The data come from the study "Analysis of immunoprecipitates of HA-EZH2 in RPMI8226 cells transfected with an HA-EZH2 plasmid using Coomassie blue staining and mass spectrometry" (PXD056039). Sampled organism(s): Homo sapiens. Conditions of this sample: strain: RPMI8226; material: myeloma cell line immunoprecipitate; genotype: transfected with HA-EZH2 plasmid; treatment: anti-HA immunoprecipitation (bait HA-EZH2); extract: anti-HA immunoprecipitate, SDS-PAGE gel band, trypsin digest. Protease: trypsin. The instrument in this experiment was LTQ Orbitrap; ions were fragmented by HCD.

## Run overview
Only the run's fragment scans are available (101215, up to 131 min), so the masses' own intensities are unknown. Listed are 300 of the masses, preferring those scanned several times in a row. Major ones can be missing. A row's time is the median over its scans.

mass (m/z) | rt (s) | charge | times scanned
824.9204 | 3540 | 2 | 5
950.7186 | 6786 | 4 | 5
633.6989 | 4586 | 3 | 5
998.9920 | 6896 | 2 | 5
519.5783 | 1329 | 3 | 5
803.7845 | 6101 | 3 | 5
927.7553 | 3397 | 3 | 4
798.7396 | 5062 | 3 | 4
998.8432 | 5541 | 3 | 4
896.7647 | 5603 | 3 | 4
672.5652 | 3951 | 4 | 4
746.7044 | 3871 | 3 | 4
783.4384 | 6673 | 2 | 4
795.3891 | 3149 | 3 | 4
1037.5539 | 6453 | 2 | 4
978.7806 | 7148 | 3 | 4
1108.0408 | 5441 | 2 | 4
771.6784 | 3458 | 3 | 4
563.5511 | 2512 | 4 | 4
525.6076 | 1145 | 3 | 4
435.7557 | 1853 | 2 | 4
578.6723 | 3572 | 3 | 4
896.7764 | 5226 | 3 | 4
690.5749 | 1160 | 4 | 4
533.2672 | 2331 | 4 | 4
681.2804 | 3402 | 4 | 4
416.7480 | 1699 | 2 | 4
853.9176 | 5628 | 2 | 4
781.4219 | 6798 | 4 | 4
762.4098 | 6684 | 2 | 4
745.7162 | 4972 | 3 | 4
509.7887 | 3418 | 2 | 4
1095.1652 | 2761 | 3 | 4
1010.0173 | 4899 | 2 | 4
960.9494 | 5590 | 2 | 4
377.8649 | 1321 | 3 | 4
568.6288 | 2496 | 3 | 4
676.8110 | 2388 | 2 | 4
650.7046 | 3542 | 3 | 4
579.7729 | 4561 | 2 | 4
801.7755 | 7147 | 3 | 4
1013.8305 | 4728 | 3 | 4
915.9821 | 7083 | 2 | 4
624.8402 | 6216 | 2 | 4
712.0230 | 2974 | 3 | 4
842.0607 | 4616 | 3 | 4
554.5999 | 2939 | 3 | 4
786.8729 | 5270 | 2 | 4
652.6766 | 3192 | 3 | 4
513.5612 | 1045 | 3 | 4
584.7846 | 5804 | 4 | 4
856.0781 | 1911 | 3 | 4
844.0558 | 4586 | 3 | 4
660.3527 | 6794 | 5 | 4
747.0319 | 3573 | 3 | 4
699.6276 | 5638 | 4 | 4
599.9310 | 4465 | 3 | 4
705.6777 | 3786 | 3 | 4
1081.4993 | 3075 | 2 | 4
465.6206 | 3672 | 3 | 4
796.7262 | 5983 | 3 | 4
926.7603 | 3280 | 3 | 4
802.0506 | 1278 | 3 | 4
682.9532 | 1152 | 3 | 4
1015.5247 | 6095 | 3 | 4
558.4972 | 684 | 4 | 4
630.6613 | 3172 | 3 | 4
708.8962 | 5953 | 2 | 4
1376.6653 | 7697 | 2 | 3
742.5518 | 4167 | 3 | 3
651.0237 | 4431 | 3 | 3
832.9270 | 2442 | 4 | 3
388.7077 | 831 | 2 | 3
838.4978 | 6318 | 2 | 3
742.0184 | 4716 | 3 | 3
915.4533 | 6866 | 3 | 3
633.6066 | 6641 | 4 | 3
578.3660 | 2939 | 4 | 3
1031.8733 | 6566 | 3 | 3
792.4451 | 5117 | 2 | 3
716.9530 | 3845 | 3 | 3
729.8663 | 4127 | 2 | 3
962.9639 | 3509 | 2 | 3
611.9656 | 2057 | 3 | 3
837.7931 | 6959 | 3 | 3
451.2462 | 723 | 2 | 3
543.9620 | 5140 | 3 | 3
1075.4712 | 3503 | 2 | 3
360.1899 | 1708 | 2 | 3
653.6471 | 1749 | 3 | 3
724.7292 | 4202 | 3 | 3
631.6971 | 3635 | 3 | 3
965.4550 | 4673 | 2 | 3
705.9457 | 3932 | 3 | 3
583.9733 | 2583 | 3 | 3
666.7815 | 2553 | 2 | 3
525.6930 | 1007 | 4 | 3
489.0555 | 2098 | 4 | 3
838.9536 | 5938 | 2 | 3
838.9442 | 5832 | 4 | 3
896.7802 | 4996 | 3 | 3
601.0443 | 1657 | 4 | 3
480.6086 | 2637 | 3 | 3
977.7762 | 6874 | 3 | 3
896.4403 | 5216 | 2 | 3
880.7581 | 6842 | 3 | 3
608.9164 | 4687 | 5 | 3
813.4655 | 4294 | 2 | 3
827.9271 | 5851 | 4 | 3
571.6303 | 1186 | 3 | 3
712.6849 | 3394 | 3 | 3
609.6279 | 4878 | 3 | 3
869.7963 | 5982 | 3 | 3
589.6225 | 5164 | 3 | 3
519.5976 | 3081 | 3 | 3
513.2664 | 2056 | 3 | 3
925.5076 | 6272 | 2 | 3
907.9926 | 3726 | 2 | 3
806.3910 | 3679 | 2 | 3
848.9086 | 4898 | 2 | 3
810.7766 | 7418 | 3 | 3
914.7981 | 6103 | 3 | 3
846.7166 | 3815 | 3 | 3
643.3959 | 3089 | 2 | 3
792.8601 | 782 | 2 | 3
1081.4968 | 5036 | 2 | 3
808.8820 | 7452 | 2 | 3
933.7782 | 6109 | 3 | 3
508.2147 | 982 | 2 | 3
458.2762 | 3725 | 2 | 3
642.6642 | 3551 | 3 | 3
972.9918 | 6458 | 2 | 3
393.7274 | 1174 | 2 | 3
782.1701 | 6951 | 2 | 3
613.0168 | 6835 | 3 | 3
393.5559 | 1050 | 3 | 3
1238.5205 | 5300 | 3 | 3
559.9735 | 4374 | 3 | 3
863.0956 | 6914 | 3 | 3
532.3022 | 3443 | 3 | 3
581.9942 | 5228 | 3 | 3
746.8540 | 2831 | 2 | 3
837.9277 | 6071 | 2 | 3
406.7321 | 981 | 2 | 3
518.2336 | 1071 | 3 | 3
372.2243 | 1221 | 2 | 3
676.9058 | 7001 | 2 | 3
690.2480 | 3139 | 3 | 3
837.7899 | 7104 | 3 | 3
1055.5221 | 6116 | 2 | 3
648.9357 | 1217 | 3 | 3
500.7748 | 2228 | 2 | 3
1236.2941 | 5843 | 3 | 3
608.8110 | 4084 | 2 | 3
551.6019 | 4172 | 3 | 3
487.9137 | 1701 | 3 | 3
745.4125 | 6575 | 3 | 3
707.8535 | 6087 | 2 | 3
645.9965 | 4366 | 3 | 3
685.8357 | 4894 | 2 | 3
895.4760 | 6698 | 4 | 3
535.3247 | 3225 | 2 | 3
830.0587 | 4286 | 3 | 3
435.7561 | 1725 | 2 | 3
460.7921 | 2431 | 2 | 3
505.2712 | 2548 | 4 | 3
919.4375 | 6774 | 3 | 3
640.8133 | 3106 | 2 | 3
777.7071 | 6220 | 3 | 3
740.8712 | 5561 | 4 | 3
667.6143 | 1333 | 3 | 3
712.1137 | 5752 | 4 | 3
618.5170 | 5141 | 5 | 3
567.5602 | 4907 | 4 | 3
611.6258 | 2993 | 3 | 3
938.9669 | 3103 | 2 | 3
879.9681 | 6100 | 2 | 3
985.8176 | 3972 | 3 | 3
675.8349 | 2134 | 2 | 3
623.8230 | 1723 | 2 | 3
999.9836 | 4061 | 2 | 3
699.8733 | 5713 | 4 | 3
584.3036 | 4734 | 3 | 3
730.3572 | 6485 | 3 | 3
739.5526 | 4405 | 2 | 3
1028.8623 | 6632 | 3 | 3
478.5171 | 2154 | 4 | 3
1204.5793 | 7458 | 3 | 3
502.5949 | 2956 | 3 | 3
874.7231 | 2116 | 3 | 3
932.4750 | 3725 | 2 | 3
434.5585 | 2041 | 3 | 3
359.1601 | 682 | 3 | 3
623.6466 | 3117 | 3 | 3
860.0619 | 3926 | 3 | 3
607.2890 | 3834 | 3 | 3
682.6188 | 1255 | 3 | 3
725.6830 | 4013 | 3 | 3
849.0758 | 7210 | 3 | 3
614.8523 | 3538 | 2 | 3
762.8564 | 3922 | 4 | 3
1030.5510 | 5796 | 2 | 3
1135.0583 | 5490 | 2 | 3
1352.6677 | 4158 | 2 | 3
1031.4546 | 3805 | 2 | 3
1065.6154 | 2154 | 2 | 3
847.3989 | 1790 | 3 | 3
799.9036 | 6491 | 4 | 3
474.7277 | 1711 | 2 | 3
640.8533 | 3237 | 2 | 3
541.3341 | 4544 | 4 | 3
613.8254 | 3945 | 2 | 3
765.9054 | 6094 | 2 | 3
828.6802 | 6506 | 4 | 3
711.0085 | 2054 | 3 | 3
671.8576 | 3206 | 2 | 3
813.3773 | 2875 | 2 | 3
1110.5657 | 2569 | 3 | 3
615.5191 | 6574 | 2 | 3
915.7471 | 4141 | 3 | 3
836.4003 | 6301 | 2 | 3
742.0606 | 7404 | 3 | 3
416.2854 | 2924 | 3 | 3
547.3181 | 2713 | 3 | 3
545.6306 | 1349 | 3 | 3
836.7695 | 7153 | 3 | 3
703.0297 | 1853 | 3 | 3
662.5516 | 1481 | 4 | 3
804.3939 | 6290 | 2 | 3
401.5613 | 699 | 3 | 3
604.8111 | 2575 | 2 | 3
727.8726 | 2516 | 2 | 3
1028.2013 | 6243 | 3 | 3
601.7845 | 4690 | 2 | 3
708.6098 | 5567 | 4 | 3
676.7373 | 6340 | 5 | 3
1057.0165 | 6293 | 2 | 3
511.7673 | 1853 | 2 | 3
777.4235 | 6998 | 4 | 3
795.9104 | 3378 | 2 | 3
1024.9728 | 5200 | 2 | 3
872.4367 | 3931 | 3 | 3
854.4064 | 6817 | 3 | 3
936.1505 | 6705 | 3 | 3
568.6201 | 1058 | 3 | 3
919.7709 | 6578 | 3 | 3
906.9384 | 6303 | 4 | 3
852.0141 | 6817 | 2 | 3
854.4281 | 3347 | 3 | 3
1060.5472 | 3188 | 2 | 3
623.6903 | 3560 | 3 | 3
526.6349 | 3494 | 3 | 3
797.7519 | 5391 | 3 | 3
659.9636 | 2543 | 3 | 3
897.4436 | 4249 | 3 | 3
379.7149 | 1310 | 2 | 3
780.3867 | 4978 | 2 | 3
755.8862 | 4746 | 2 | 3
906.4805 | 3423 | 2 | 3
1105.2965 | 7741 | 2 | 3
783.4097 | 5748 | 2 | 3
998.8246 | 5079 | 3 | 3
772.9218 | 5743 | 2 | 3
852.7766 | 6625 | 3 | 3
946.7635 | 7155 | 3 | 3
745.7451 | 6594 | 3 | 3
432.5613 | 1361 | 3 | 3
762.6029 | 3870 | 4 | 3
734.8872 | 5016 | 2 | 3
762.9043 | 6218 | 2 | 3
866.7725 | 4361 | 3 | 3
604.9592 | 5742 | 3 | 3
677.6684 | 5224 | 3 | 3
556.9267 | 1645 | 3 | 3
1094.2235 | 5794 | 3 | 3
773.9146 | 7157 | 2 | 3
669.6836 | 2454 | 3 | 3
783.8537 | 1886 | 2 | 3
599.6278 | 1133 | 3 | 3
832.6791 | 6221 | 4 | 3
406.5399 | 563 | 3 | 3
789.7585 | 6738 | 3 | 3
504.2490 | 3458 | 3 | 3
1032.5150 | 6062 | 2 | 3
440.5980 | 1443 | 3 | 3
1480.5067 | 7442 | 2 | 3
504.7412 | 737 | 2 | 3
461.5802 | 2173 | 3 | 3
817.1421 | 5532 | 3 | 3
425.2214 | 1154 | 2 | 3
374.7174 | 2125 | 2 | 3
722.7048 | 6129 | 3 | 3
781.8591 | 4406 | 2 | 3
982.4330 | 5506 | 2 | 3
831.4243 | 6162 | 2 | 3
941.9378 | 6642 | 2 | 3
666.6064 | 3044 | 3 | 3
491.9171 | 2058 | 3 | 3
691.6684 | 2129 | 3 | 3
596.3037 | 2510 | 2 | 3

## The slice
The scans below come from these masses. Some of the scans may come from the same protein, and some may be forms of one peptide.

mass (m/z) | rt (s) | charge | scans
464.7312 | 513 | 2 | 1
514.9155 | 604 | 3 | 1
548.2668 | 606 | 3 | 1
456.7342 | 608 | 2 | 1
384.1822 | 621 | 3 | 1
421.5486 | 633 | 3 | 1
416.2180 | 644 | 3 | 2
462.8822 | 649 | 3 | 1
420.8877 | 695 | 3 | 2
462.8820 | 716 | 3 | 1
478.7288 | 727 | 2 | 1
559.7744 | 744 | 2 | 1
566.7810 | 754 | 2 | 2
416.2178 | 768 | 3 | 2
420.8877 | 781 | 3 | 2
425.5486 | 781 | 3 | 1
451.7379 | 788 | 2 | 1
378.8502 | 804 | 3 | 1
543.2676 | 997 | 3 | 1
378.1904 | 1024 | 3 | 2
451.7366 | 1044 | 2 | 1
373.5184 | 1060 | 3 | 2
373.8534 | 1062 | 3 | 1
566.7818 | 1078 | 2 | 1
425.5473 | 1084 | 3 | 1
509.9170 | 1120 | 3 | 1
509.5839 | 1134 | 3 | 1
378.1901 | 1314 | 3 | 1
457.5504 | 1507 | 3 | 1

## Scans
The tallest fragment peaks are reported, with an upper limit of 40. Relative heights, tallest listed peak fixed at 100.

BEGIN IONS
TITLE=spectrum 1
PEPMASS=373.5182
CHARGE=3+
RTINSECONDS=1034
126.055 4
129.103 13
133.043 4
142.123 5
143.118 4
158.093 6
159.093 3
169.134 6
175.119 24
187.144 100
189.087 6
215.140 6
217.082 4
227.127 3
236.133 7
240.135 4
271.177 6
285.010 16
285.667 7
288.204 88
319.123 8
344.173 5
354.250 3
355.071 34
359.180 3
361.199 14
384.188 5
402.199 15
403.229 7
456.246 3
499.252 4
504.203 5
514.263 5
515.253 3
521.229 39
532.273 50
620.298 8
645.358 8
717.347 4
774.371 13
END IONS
Interpretation: SEKGPVC[Carbamidomethyl]WR, confident
Labelled peaks: y3 (521.229) | y1 (175.119) | b4 (402.199) | y2 (361.199) | y6 (774.371) | y4 (620.298) | a2 (189.087) | y1-NH3 (158.093) | b4-H2O (384.188) | y2-NH3 (344.173) | y3-NH3 (504.203) | immonium C(cam) (133.043) | y5 (717.347) | b2 (217.082) | b5 (499.252) | immonium W (159.093) | y5++ (359.180)

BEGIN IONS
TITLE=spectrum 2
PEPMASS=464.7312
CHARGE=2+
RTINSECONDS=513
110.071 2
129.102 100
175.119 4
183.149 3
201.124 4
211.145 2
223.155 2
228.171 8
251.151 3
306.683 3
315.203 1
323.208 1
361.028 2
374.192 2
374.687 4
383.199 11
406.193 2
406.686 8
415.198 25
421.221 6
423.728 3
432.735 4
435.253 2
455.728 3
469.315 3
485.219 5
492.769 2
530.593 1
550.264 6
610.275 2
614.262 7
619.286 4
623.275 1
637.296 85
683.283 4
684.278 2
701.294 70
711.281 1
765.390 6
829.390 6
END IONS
Interpretation: VKSEYM[Oxidation]R, confident
Labelled peaks: y5-CH4SO (637.296) | y5 (701.294) | y6++ (415.198) | y6-CH4SO++ (383.199) | b2 (228.171) | y6-NH3++ (406.686) | y4 (614.262) | y4-CH4SO (550.264) | y6 (829.390) | y3-CH4SO (421.221) | y6-CH4SO (765.390) | y3 (485.219) | y1 (175.119) | parent-CH4SO++ (432.735) | y5-H2O (683.283) | parent-H2O++ (455.728) | y6-H2O++ (406.193) | b2-NH3 (211.145) | b3 (315.203)

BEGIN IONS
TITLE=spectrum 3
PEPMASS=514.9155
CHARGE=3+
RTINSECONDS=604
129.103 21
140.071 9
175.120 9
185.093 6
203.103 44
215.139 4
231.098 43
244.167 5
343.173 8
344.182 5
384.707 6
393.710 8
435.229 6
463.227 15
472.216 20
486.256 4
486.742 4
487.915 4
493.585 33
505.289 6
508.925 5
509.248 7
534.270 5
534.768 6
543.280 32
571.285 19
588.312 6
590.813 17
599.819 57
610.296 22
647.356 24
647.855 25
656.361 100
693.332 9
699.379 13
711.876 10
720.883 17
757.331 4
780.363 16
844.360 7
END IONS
Interpretation: RADEVKSM[Oxidation]FSSNR, confident
Labelled peaks: parent-CH4SO+++ (493.585) | y5 (610.296) | b4 (472.216) | b5 (571.285) | y7-CH4SO (780.363) | y4 (463.227) | b6 (699.379) | y1 (175.120) | y6-CH4SO (693.332) | b7++ (393.710) | b3 (343.173) | y7 (844.360) | b7-H2O++ (384.707) | y6 (757.331)

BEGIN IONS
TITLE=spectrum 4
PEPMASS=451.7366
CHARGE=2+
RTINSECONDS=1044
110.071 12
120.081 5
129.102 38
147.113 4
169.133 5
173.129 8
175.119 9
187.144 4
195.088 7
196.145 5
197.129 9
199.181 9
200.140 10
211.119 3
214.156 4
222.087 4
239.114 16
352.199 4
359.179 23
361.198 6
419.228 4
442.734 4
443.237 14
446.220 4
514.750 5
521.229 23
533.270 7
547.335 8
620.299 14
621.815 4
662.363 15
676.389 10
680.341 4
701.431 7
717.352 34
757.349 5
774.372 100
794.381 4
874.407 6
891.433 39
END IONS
Compared with scan 1, this peptide measures about 216.07 Da lighter. The peaks in common include scan 1's y1, y2, y3, y4, y5, y5++ and y6.
Interpretation: KGPVC[Carbamidomethyl]WR, confident
Labelled peaks: y6 (774.372) | y5 (717.352) | y3 (521.229) | y5++ (359.179) | y4 (620.299) | int. PV (197.129) | y1 (175.119) | y2 (361.198) | y6-NH3 (757.349) | int. PV-CO (169.133) | parent-H2O++ (442.734)

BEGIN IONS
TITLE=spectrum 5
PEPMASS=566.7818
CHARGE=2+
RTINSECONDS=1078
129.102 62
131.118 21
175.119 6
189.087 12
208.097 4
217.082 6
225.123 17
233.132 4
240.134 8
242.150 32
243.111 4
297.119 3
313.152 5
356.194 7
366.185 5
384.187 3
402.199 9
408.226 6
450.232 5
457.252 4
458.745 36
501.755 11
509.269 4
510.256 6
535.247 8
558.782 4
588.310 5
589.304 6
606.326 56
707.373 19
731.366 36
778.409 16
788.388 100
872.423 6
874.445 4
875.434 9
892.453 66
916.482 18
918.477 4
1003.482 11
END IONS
Against scan 1, this peptide measures about 14.02 Da heavier. Recurring here: scan 1's b2, b4 and y1. Moved by the same mass, divided by the ion's charge: that scan's y3 to 535.247, y5 to 731.366, y5++ to 366.185, y6 to 788.388.
Interpretation: SEKGPVC[Propionamide]WR, leaning
Labelled peaks: y6 (788.388) | y5 (731.366) | y7++ (458.745) | y7 (916.482) | a2 (189.087) | b4 (402.199) | y3 (535.247) | b2 (217.082) | y1 (175.119) | y5++ (366.185) | y7-NH3++ (450.232) | b4-H2O (384.187)

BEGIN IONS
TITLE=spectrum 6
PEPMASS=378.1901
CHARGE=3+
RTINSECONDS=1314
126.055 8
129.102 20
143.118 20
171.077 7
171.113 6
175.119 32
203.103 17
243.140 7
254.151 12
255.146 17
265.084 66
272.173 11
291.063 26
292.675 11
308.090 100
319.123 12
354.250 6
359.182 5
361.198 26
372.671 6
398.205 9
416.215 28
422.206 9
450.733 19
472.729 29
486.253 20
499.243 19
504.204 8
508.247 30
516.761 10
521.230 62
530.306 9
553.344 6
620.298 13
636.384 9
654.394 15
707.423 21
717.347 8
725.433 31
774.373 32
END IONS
Against scan 1, this peptide measures about 14.02 Da heavier. Recurring here: scan 1's y1, y2, y3, y4, y5, y5++ and y6. Shifted by that mass: scan 1's b4 to 416.215.
Interpretation: SE[Methyl]KGPVC[Carbamidomethyl]WR, leaning; SEK[Methyl]GPVC[Carbamidomethyl]WR, doubtful
The peaks do not settle the modification site.
Labelled peaks, assuming the first: y3 (521.230) | y6 (774.373) | y1 (175.119) | b4 (416.215) | y2 (361.198) | a2 (203.103) | y4 (620.298) | int. GPV (254.151) | b4-H2O (398.205) | y3-NH3 (504.204) | y5 (717.347) | y5++ (359.182)

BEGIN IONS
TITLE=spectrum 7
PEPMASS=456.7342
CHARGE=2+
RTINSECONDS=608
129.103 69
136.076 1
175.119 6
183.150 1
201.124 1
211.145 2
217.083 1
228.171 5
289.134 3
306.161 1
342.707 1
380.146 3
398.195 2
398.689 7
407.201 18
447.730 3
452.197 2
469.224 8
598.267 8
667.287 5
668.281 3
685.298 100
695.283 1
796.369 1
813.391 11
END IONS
Against scan 2, the neutral mass is about 15.99 Da lighter. The peaks in common include that scan's b2 and y1. Moved by the same mass, divided by the ion's charge: scan 2's y3 to 469.224, y4 to 598.267, y5 to 685.298, y6 to 813.391, y6++ to 407.201.
Interpretation: VKSEYMR, confident
Labelled peaks: y5 (685.298) | y6++ (407.201) | y6 (813.391) | y4 (598.267) | y3 (469.224) | y6-NH3++ (398.689) | y1 (175.119) | b2 (228.171) | y5-H2O (667.287) | parent-H2O++ (447.730) | int. SEY (380.146) | y2-NH3 (289.134) | y3-NH3 (452.197) | y6-H2O++ (398.195) | b2-NH3 (211.145) | y6-NH3 (796.369) | immonium Y (136.076) | y2 (306.161) | int. SE (217.083)

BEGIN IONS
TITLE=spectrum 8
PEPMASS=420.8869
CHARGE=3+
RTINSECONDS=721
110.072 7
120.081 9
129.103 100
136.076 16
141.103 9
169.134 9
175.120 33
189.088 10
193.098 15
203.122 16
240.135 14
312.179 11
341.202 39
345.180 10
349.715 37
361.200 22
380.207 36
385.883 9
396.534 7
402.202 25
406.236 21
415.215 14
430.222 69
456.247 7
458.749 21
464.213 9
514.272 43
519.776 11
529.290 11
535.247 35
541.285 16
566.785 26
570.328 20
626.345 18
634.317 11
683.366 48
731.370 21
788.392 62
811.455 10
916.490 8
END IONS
Compared with scan 1, the neutral mass is about 142.11 Da heavier. Shared peaks include that scan's y1 and y2. Shifted by that mass: that scan's y6 to 916.490 (y7 here).
Interpretation: KSEKGPVC[Propionamide]WR, leaning
Labelled peaks: y6 (788.392) | y3 (535.247) | y1 (175.120) | y9++ (566.785) | int. SEKG (402.202) | y2 (361.200) | y5 (731.370) | y7++ (458.749) | parent-NH3+++ (415.215) | y4 (634.317) | b3 (345.180) | y7 (916.490) | b4-NH3 (456.247)

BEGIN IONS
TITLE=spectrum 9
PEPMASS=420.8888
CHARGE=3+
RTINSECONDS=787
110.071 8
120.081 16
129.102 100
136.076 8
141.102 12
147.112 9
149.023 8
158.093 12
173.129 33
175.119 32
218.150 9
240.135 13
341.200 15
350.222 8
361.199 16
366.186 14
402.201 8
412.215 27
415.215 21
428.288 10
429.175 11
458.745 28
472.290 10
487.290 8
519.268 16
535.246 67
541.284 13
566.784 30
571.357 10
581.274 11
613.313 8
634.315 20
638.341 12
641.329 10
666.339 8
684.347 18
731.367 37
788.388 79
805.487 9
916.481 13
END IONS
Against scan 1, this peptide measures about 142.11 Da heavier. Shared peaks include scan 1's y1 and y2. Moved by the same mass: that scan's y6 to 916.481 (y7 here).
Interpretation: KSEKGPVC[Propionamide]WR, fairly confident
Labelled peaks: y6 (788.388) | y3 (535.246) | y5 (731.367) | y1 (175.119) | y9++ (566.784) | y7++ (458.745) | parent-NH3+++ (415.215) | y4 (634.315) | y2 (361.199) | y5++ (366.186) | y7 (916.481) | y1-NH3 (158.093) | int. SEKG (402.201)

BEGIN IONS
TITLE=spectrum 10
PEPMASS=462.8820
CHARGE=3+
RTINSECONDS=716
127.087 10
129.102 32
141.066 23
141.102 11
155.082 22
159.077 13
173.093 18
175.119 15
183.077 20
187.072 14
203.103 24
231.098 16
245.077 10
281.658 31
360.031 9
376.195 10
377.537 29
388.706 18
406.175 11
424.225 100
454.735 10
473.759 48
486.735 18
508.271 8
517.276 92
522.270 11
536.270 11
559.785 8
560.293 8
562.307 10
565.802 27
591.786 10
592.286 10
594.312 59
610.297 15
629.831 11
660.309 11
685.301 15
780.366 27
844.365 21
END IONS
Against scan 3, this peptide measures about 156.10 Da lighter. The peaks in common include scan 3's y1, y5 and y7. Shifted by that mass: that scan's b3 to 187.072 (b2 here).
Interpretation: ADEVKSM[Oxidation]FSSNR, confident
Labelled peaks: y7-CH4SO (780.366) | y7 (844.365) | y8++ (486.735) | y1 (175.119) | y5 (610.297) | b2 (187.072) | a2 (159.077) | y9++ (536.270) | y3 (376.195) | y5-H2O (592.286) | y10-H2O++ (591.786) | y8-CH4SO++ (454.735)

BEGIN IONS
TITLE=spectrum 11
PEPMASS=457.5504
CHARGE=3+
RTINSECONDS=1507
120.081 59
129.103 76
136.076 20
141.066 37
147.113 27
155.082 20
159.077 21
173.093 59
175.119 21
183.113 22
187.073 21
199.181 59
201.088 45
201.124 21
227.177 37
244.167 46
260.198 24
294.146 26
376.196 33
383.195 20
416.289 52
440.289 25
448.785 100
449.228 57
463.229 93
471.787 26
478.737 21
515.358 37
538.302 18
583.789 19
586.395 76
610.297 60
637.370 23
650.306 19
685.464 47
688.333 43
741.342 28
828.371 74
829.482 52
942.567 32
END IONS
Relative to scan 10, this peptide measures about 15.99 Da lighter. The peaks in common include that scan's b2, y1, y3 and y5. Moved by the same mass, divided by the ion's charge: scan 10's y7 to 828.371, y8++ to 478.737.
Interpretation: ADEVKSMFSSNR, confident
Labelled peaks: y4 (463.229) | y7 (828.371) | y5 (610.297) | immonium F (120.081) | y3 (376.196) | y6 (741.342) | y1 (175.119) | y8++ (478.737) | b2 (187.073) | a2 (159.077) | y10-H2O++ (583.789) | y11++ (650.306)

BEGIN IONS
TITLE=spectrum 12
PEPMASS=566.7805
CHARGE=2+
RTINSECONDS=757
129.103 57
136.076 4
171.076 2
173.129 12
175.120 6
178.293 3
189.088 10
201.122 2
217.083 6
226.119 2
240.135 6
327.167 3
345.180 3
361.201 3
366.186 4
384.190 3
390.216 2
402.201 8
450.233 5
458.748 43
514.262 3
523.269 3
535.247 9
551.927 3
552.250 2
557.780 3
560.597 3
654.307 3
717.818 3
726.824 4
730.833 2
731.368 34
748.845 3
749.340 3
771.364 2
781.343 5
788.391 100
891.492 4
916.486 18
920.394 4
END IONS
Relative to scan 1, the neutral mass is about 14.01 Da heavier. Shared peaks include scan 1's b2, b4, y1 and y2. Shifted by that mass, divided by the ion's charge: scan 1's y3 to 535.247, y5 to 731.368, y5++ to 366.186, y6 to 788.391.
Interpretation: SEKGPVC[Propionamide]WR, fairly confident
Labelled peaks: y6 (788.391) | y7++ (458.748) | y5 (731.368) | y7 (916.486) | a2 (189.088) | y3 (535.247) | b4 (402.201) | y1 (175.120) | b2 (217.083) | y7-NH3++ (450.233) | y5++ (366.186) | b3-H2O (327.167) | b4-H2O (384.190) | parent-H2O++ (557.780) | y8++ (523.269) | b3 (345.180) | y8-H2O++ (514.262) | y2 (361.201) | y6-NH3 (771.364)

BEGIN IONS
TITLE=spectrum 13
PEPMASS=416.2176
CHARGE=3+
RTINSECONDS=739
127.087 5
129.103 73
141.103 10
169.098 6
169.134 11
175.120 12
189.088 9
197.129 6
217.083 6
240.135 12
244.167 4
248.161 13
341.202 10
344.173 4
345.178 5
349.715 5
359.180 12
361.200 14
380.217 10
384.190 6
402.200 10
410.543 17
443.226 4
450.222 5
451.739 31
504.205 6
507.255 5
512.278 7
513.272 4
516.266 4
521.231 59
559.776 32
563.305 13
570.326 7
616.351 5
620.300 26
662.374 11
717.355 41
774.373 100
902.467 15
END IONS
Relative to scan 9, the neutral mass is about 14.01 Da lighter. Recurring here: that scan's y1 and y2. Shifted by that mass, divided by the ion's charge: that scan's y3 to 521.231, y4 to 620.300, y5 to 717.355, y5++ to 359.180, y6 to 774.373.
Interpretation: KSEKGPVC[Carbamidomethyl]WR, confident
Labelled peaks: y6 (774.373) | y3 (521.231) | y5 (717.355) | y9++ (559.776) | y7++ (451.739) | y4 (620.300) | parent-NH3+++ (410.543) | y7 (902.467) | y2 (361.200) | y1 (175.120) | y5++ (359.180) | int. PV-CO (169.134) | int. SEKG (402.200) | int. SE-CO (189.088) | y3-NH3 (504.205) | int. SE (217.083) | int. PV (197.129) | b3 (345.178) | y8-H2O++ (507.255) | b5-NH3 (513.272) | y7-NH3++ (443.226) | y2-NH3 (344.173)

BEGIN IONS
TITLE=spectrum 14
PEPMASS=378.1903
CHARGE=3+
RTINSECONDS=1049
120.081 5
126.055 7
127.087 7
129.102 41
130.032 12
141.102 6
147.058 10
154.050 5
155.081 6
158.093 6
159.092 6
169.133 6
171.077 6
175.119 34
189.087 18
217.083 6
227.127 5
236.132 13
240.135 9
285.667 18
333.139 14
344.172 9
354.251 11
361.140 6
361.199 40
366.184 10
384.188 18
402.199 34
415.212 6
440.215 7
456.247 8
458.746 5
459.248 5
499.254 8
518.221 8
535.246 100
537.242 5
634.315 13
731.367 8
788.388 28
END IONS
The same neutral mass as scan 12, at another charge, but 5 min later. The peaks in common include scan 12's b4, y1, y2, y3, y5, y5++, y6 and y7++.
Interpretation: SEKGPVC[Propionamide]WR, fairly confident
Labelled peaks: y3 (535.246) | y2 (361.199) | y1 (175.119) | b4 (402.199) | y6 (788.388) | b4-H2O (384.188) | a2 (189.087) | y4 (634.315) | y5++ (366.184) | y2-NH3 (344.172) | y3-NH3 (518.221) | b5 (499.254) | y5 (731.367) | int. GP-CO (127.087) | int. GP (155.081) | immonium W (159.092) | b2 (217.083) | y1-NH3 (158.093) | y7++ isotope (459.248) | y7++ (458.746)

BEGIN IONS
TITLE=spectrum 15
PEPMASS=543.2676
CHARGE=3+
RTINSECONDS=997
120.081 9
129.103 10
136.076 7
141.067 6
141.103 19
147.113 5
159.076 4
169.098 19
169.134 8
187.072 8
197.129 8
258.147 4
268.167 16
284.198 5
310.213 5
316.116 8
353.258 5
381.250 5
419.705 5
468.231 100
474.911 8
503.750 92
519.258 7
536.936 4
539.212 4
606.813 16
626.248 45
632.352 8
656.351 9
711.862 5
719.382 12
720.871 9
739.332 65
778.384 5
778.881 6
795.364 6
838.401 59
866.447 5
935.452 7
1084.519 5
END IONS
Interpretation: ADEVKSMFSSNRQK with an M+1 precursor, confident
Labelled peaks: y10++ (606.813) | y6 (719.382) | y1-H2O (129.103) | y12++ (720.871) | immonium F (120.081) | y11++ (656.351) | b2 (187.072) | b3 (316.116) | y5 (632.352) | y13+++ (519.258) | y13++ isotope (778.881) | y7 (866.447) | y12-H2O++ (711.862) | y13++ (778.384) | y9 (1084.519) | y1 (147.113) | a2 (159.076) | parent-H2O+++ (536.936) | y2-NH3 (258.147)

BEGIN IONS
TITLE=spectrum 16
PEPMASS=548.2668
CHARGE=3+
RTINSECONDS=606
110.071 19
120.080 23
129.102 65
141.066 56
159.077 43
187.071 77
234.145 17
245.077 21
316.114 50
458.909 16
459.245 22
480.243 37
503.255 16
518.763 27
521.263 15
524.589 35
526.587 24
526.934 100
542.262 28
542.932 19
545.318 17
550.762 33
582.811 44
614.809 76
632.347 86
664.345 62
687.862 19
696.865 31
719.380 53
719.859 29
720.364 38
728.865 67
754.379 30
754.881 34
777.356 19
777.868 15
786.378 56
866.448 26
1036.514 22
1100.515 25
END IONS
Compared with scan 10, this peptide measures about 256.15 Da heavier. Recurring here: scan 10's b2. Shifted by that mass, divided by the ion's charge: that scan's y3 to 632.347 (y5 here), y5 to 866.448 (y7 here), y7 to 1100.515 (y9 here), y8++ to 614.809 (y10++ here), y9++ to 664.345 (y11++ here).
Interpretation: ADEVKSM[Oxidation]FSSNRQK, confident
Labelled peaks: parent-CH4SO+++ (526.934) | y5 (632.347) | b2 (187.071) | y10++ (614.809) | y12++ (728.865) | y1-H2O (129.102) | y11++ (664.345) | y13++ (786.378) | y6 (719.380) | b3 (316.114) | y10-CH4SO++ (582.811) | a2 (159.077) | y12-H2O++ isotope (720.364) | y13+++ (524.589) | y13-CH4SO++ isotope (754.881) | y9++ (550.762) | y12-CH4SO++ (696.865) | y13-CH4SO++ (754.379) | y12-H2O++ (719.859) | parent-H2O+++ (542.262) | y9-CH4SO++ (518.763) | y7 (866.448) | y9 (1100.515) | immonium F (120.080) | y9-CH4SO (1036.514) | int. DE (245.077) | y4 (545.318) | y13-NH3++ (777.868)

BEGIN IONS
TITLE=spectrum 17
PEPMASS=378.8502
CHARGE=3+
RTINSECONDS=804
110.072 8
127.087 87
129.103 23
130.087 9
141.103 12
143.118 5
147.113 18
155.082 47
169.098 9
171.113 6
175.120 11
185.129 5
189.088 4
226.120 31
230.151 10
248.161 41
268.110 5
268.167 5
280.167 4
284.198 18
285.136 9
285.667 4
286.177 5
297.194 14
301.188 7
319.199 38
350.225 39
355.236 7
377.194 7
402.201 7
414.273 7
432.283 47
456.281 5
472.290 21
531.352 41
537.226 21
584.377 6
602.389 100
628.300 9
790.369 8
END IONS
Interpretation: SEKGPVC[Carbamidomethyl]W[Oxidation]R, tentative
Labelled peaks: y3 (537.226) | y1 (175.120) | y6 (790.369) | y2 (377.194) | b4 (402.201) | a2 (189.088)

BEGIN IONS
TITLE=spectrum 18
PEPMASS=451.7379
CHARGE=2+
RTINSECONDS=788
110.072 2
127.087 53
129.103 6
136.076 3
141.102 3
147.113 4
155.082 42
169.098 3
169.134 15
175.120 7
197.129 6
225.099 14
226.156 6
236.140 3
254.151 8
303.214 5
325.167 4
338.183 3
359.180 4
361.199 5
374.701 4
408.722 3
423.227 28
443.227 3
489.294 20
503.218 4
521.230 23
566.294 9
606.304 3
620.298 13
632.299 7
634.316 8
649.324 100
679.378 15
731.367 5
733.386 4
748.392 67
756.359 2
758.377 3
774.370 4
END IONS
Interpretation: GPVC[Carbamidomethyl]WRK, confident
Labelled peaks: y4 (649.324) | y5 (748.392) | a2 (127.087) | b2 (155.082) | y6++ (423.227) | y3 (489.294) | int. PV-CO (169.134) | b3 (254.151) | y4-NH3 (632.299) | a3 (226.156) | y1-H2O (129.103) | int. PV (197.129) | y2 (303.214) | y5-NH3 (731.367) | y4++ (325.167) | y1 (147.113) | int. C[Carbamidomethyl]WR (503.218) | y5++ (374.701) | parent-NH3++ (443.227) | b3-H2O (236.140) | b6 (756.359)

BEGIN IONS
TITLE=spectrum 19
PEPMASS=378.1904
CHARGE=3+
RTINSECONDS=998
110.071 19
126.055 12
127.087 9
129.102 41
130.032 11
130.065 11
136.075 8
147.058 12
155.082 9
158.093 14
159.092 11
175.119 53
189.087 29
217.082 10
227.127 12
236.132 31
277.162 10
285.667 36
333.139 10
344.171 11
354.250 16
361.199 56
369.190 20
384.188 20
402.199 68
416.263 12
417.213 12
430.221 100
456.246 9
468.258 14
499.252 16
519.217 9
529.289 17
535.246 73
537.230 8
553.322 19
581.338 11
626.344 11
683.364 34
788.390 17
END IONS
Same precursor as scan 14. The peaks in common include scan 14's b2, b4, b5, y1, y2, y3 and y6.
Interpretation: SEKGPVC[Propionamide]WR, fairly confident
Labelled peaks: y3 (535.246) | b4 (402.199) | y2 (361.199) | y1 (175.119) | a2 (189.087) | b4-H2O (384.188) | y6 (788.390) | b5 (499.252) | y1-NH3 (158.093) | y2-NH3 (344.171) | immonium W (159.092) | b2 (217.082) | int. GP-CO (127.087) | int. GP (155.082)

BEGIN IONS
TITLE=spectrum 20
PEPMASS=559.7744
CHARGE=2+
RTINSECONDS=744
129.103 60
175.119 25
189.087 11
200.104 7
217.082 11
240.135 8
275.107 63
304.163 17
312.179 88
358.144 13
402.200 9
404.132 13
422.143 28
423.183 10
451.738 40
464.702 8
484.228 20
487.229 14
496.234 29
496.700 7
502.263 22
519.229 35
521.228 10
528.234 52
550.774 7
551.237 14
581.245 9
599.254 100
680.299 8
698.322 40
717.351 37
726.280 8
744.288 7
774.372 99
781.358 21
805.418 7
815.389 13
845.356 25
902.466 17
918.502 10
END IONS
The same neutral mass as scan 1, in a different charge state, but 5 min earlier. Recurring here: scan 1's b2, b4, y1, y3, y5 and y6.
Interpretation: SEKGPVC[Carbamidomethyl]WR, confident
Labelled peaks: y6 (774.372) | y7++ (451.738) | y5 (717.351) | y1 (175.119) | y7 (902.466) | a2 (189.087) | b2 (217.082) | y3 (521.228) | b4 (402.200) | parent-H2O++ (550.774)

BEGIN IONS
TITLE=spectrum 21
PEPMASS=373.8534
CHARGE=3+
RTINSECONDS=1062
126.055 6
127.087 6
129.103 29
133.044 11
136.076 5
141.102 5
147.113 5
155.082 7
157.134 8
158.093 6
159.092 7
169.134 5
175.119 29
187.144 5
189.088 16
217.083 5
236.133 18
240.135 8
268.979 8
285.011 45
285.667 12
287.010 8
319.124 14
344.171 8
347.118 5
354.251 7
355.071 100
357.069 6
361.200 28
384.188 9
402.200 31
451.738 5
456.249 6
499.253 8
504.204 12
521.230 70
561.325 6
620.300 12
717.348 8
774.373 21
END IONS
Interpretation: SEKGPVC[Carbamidomethyl]WR with an M+1 precursor, confident
Labelled peaks: y3 (521.230) | b4 (402.200) | y1 (175.119) | y2 (361.200) | y6 (774.373) | a2 (189.088) | int. C[Carbamidomethyl]W-CO (319.124) | y3-NH3 (504.204) | y4 (620.300) | immonium C(cam) (133.044) | b4-H2O (384.188) | b5 (499.253) | y5 (717.348) | y2-NH3 (344.171) | int. GP (155.082) | immonium W (159.092) | y1-NH3 (158.093) | int. GP-CO (127.087) | b2 (217.083) | y7++ (451.738) | int. C[Carbamidomethyl]W (347.118)

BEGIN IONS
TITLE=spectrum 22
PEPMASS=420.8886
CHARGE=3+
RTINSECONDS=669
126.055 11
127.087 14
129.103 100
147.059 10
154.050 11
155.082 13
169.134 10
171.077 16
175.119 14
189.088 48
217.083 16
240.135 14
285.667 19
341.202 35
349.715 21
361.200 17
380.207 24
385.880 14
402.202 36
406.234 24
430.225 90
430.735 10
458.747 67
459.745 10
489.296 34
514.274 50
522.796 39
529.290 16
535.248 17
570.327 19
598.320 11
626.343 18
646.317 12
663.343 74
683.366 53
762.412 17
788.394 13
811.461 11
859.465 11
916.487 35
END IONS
Compared with scan 19, this peptide measures about 128.09 Da heavier. Shared peaks include scan 19's b2 and b4. Moved by the same mass: that scan's y2 to 489.296 (y3 here), y3 to 663.343 (y4 here), y6 to 916.487 (y7 here).
Interpretation: SEKGPVC[Propionamide]WRK, fairly confident
Labelled peaks: y1-H2O (129.103) | y4 (663.343) | y7++ (458.747) | a2 (189.088) | y8++ (522.796) | b4 (402.202) | y7 (916.487) | y3 (489.296) | a6 (570.327) | y5 (762.412) | b2 (217.083) | int. GP-CO (127.087) | int. GP (155.082) | y4-NH3 (646.317) | b6 (598.320) | y6 (859.465)

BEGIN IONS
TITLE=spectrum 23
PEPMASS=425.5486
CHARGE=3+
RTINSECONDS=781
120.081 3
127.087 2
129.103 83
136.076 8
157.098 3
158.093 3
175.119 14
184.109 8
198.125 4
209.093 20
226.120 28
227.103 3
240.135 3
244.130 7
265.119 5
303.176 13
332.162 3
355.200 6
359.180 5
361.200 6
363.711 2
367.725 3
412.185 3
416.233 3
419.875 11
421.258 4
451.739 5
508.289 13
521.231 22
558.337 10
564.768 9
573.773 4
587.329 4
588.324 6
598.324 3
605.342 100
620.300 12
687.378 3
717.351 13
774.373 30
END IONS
Against scan 13, this peptide measures about 27.99 Da heavier. Recurring here: that scan's y1, y2, y3, y4, y5, y5++, y6 and y7++. Moved by the same mass, divided by the ion's charge: scan 13's y9++ to 573.773.
Interpretation: KS[Formyl]EKGPVC[Carbamidomethyl]WR, fairly confident
Labelled peaks: y6 (774.373) | b2-H2O (226.120) | y3 (521.231) | y1 (175.119) | y5 (717.351) | y4 (620.300) | parent-NH3+++ (419.875) | y9-H2O++ (564.768) | b2 (244.130) | y2 (361.200) | y5++ (359.180) | y7++ (451.739) | y9++ (573.773) | b2-NH3 (227.103) | y1-NH3 (158.093)

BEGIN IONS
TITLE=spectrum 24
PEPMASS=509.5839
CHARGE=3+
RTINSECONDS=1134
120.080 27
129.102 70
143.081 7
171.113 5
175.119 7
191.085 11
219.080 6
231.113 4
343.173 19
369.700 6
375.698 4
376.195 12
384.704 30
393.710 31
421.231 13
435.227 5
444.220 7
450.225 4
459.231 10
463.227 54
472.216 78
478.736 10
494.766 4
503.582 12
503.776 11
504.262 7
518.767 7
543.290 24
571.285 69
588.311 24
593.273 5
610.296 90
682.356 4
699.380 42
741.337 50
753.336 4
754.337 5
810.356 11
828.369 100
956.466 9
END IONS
Relative to scan 3, this peptide measures about 15.99 Da lighter. Shared peaks include that scan's b3, b4, b5, b6, b7++, y1, y4 and y5. Moved by the same mass: scan 3's y6 to 741.337, y7 to 828.369.
Interpretation: RADEVKSMFSSNR, confident
Labelled peaks: y7 (828.369) | y5 (610.296) | b4 (472.216) | b5 (571.285) | y4 (463.227) | y6 (741.337) | b6 (699.380) | b7++ (393.710) | b7-H2O++ (384.704) | immonium F (120.080) | a5 (543.290) | b3 (343.173) | y3 (376.195) | parent-H2O+++ (503.582) | int. SM-CO (191.085) | y7-H2O (810.356) | y8++ (478.736) | b8++ (459.231) | y8 (956.466) | y1 (175.119) | a4 (444.220) | int. SM (219.080) | y5-NH3 (593.273) | b6-NH3 (682.356) | b8-H2O++ (450.225)

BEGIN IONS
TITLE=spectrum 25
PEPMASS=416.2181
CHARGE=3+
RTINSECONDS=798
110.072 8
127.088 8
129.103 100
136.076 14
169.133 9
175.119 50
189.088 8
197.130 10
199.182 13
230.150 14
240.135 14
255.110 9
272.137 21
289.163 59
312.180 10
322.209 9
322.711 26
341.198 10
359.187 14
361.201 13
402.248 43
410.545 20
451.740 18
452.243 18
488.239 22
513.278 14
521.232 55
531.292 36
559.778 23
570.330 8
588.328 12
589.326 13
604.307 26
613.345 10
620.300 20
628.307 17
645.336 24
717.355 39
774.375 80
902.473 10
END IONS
The same precursor as scan 13. Shared peaks include scan 13's y2, y3, y4, y5, y6, y7, y7++ and y9++.
Interpretation: KSEKGPVC[Carbamidomethyl]WR, confident
Labelled peaks: y6 (774.375) | y3 (521.232) | y1 (175.119) | y5 (717.355) | y9++ (559.778) | y4 (620.300) | parent-NH3+++ (410.545) | y7++ isotope (452.243) | y7++ (451.740) | y2 (361.201) | y7 (902.473)

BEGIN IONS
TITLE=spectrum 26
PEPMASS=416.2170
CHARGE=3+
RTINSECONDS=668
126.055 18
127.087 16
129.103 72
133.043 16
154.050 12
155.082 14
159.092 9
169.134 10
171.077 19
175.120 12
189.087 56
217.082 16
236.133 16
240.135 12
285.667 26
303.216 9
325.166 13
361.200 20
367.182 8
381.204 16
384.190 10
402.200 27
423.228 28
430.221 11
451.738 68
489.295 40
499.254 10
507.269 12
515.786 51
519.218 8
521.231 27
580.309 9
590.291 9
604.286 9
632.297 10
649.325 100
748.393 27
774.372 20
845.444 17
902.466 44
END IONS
Compared with scan 22, this peptide measures about 14.01 Da lighter. The peaks in common include scan 22's b2, b4 and y3. Shifted by that mass, divided by the ion's charge: scan 22's y4 to 649.325, y5 to 748.393, y6 to 845.444, y7 to 902.466, y7++ to 451.738.
Interpretation: SEKGPVC[Carbamidomethyl]WRK, confident
Labelled peaks: y4 (649.325) | y1-H2O (129.103) | y7++ (451.738) | a2 (189.087) | y8++ (515.786) | y7 (902.466) | y3 (489.295) | y6++ (423.228) | b4 (402.200) | y5 (748.393) | y6 (845.444) | b2 (217.082) | immonium C(cam) (133.043) | int. GP-CO (127.087) | int. GP (155.082) | y4++ (325.166) | y8-NH3++ (507.269) | b4-H2O (384.190) | y4-NH3 (632.297) | b5 (499.254) | y2 (303.216) | y9++ (580.309) | immonium W (159.092)

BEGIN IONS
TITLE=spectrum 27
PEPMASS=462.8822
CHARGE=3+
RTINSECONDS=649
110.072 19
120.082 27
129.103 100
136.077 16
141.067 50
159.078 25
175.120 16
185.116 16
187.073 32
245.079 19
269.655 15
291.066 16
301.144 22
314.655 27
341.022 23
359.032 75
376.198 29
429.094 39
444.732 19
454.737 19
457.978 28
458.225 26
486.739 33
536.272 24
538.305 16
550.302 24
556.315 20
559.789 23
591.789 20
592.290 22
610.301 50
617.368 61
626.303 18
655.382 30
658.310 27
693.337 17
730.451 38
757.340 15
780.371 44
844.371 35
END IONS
Same precursor as scan 10. The peaks in common include scan 10's b2, y1, y3, y5, y7, y8++ and y9++.
Interpretation: ADEVKSM[Oxidation]FSSNR, confident
Labelled peaks: y5 (610.301) | y7-CH4SO (780.371) | y7 (844.371) | y8++ (486.739) | b2 (187.073) | y3 (376.198) | y11++ (658.310) | immonium F (120.082) | a2 (159.078) | y9++ (536.272) | y5-H2O (592.290) | y10-H2O++ (591.789) | y8-CH4SO++ (454.737) | y6-CH4SO (693.337) | y1 (175.120) | y6 (757.340)

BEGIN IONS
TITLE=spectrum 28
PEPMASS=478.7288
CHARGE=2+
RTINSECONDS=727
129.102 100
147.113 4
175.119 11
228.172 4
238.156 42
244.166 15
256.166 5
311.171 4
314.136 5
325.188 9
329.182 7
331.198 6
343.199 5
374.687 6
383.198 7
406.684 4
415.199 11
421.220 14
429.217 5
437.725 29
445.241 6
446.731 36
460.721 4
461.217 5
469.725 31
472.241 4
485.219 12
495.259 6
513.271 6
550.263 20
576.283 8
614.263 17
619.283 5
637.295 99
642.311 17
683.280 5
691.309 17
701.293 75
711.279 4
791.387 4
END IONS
Relative to scan 2, the neutral mass is about 28.00 Da heavier. Recurring here: scan 2's y1, y3, y4, y5 and y6++. Moved by the same mass: that scan's b2 to 256.166, b3 to 343.199.
Interpretation: [Formyl]-VKSEYM[Oxidation]R, fairly confident
Labelled peaks: y5-CH4SO (637.295) | y5 (701.293) | b2-H2O (238.156) | parent-CH4SO++ (446.731) | parent-H2O++ (469.725) | y4-CH4SO (550.263) | y4 (614.263) | y3-CH4SO (421.220) | y3 (485.219) | y1 (175.119) | y6++ (415.199) | b3-H2O (325.188) | y6-CH4SO++ (383.198) | b3 (343.199) | b2 (256.166) | y5-H2O (683.280) | a2 (228.172) | b4 (472.241) | y6-NH3++ (406.684)

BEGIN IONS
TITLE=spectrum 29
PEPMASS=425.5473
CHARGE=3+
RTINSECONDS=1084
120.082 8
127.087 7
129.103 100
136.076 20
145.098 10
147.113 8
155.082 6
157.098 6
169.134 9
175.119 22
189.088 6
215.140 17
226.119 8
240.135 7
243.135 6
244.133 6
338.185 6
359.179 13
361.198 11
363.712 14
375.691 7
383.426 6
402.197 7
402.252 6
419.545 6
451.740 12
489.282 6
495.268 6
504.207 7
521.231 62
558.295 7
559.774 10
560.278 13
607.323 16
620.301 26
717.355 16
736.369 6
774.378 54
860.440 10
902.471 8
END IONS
The same precursor as scan 23, but 5 min later. A modification may sit on another residue here, which would move the fragments between the two sites. Shared peaks include that scan's y1, y2, y3, y4, y5, y5++, y6 and y7++.
Interpretation: [Formyl]-KSEKGPVC[Carbamidomethyl]WR, leaning; KS[Formyl]EKGPVC[Carbamidomethyl]WR, doubtful
The peaks do not settle the modification site.
Labelled peaks, assuming the first: a1 (129.103) | y3 (521.231) | y6 (774.378) | y4 (620.301) | y1 (175.119) | y5 (717.355) | y5++ (359.179) | y9++ isotope (560.278) | y7++ (451.740) | y2 (361.198) | y9++ (559.774) | y7 (902.471) | b2-H2O (226.119) | int. GP-CO (127.087) | b5 (558.295) | y3-NH3 (504.207) | parent-H2O+++ (419.545) | int. GP (155.082) | b2 (244.133) | b1 (157.098)

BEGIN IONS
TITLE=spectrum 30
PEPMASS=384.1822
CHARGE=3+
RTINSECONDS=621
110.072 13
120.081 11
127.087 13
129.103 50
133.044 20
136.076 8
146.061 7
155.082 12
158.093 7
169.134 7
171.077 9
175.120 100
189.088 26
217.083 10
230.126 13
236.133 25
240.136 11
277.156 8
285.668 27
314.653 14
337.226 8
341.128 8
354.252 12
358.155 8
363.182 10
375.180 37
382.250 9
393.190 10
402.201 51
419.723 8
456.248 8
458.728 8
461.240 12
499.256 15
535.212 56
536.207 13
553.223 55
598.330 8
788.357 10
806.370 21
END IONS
Compared with scan 20, this peptide measures about 31.99 Da heavier. The peaks in common include scan 20's b2, b4 and y1. Moved by the same mass: that scan's y3 to 553.223, y6 to 806.370.
Interpretation: SEKGPVC[Carbamidomethyl]W[Dioxidation]R, fairly confident
Labelled peaks: y1 (175.120) | y3-H2O (535.212) | y3 (553.223) | b4 (402.201) | y5++ (375.180) | a2 (189.088) | y6 (806.370) | immonium C(cam) (133.044) | b5 (499.256) | y3-NH3 (536.207) | int. GP-CO (127.087) | int. GP (155.082) | y2 (393.190) | b2 (217.083) | int. KGPV (382.250) | b6 (598.330) | y1-NH3 (158.093)

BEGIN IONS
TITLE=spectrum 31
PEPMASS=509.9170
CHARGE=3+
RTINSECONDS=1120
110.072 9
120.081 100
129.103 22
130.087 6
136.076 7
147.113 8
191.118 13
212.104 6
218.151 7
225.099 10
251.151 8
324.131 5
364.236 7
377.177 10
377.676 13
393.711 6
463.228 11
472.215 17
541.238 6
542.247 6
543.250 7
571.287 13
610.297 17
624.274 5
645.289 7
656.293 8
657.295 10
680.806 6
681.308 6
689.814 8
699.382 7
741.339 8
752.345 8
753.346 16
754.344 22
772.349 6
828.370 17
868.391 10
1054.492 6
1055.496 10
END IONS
Interpretation: RADEVKSMFSSNR with an M+1 precursor, confident
Labelled peaks: immonium F (120.081) | b4 (472.215) | y7 (828.370) | y5 (610.297) | b5 (571.287) | y4 (463.228) | y6 (741.339) | b6 (699.382) | b7++ (393.711)

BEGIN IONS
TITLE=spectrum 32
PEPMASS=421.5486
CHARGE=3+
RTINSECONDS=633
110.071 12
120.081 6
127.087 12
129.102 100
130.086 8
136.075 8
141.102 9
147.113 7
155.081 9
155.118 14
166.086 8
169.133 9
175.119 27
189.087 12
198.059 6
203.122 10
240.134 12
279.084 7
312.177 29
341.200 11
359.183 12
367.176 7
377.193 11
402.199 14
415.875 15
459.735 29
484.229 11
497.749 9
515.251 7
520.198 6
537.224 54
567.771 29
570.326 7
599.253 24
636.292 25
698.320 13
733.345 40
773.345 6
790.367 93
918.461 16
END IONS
Compared with scan 25, this peptide measures about 15.99 Da heavier. Recurring here: that scan's y1. Moved by the same mass: that scan's y2 to 377.193, y3 to 537.224, y4 to 636.292, y5 to 733.345, y6 to 790.367.
Interpretation: KSEKGPVC[Carbamidomethyl]W[Oxidation]R, fairly confident
Labelled peaks: y6 (790.367) | y3 (537.224) | y5 (733.345) | y9++ (567.771) | y7++ (459.735) | y1 (175.119) | y4 (636.292) | y7 (918.461) | parent-NH3+++ (415.875) | int. SEKG (402.199) | y2-H2O (359.183) | int. GP-CO (127.087) | y2 (377.193) | int. GP (155.081) | y5++ (367.176) | y8-H2O++ (515.251) | y3-NH3 (520.198) | y6-NH3 (773.345)

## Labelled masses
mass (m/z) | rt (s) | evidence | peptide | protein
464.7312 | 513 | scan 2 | VKSEYM[Oxidation]R | EZH2 (or a close relative)
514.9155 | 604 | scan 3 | RADEVKSM[Oxidation]FSSNR | EZH2
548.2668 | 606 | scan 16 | ADEVKSM[Oxidation]FSSNRQK | EZH2
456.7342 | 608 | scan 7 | VKSEYMR | EZH2 (or a close relative)
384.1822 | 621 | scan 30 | SEKGPVC[Carbamidomethyl]W[Dioxidation]R | EZH2
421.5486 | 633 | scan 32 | KSEKGPVC[Carbamidomethyl]W[Oxidation]R | EZH2
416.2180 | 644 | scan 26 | SEKGPVC[Carbamidomethyl]WRK | EZH2
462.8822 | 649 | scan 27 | ADEVKSM[Oxidation]FSSNR | EZH2
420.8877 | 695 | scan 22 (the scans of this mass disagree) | SEKGPVC[Propionamide]WRK | EZH2
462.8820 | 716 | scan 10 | ADEVKSM[Oxidation]FSSNR | EZH2
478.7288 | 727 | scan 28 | [Formyl]-VKSEYM[Oxidation]R | EZH2 (or a close relative)
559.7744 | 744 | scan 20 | SEKGPVC[Carbamidomethyl]WR | EZH2
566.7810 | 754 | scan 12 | SEKGPVC[Propionamide]WR | EZH2
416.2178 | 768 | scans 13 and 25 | KSEKGPVC[Carbamidomethyl]WR | EZH2
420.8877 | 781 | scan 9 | KSEKGPVC[Propionamide]WR | EZH2
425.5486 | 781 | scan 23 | KS[Formyl]EKGPVC[Carbamidomethyl]WR | EZH2
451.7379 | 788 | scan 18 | GPVC[Carbamidomethyl]WRK | EZH2
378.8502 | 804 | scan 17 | SEKGPVC[Carbamidomethyl]W[Oxidation]R (only a guess) | EZH2, if the peptide is right
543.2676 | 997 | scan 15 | ADEVKSMFSSNRQK with an M+1 precursor | EZH2
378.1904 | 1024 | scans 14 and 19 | SEKGPVC[Propionamide]WR | EZH2
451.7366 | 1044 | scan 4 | KGPVC[Carbamidomethyl]WR | EZH2
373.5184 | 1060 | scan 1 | SEKGPVC[Carbamidomethyl]WR | EZH2
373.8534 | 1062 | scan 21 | SEKGPVC[Carbamidomethyl]WR with an M+1 precursor | EZH2
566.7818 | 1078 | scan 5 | SEKGPVC[Propionamide]WR (uncertain) | EZH2, if the peptide is right
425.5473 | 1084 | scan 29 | [Formyl]-KSEKGPVC[Carbamidomethyl]WR (site uncertain) | EZH2
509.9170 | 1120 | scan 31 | RADEVKSMFSSNR with an M+1 precursor | EZH2
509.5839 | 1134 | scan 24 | RADEVKSMFSSNR | EZH2
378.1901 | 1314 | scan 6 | SE[Methyl]KGPVC[Carbamidomethyl]WR (site uncertain) | EZH2
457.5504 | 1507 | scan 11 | ADEVKSMFSSNR | EZH2

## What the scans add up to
- Scans 1, 2, 3, 4, 6, 7, 9, 10, 11, 12, 13, 14, 15, 16, 18, 19, 20, 21, 22, 23, 24, 25, 26, 27, 28, 29, 30, 31 and 32: 9 peptides of Histone-lysine N-methyltransferase EZH2 (EZH2, Q15910). These scans cover residues 7-17, 19-25 and 34-48 of its 746 residues. 1 of the peptides could also come from a close relative. Scans 5, 8 and 17 may belong here too.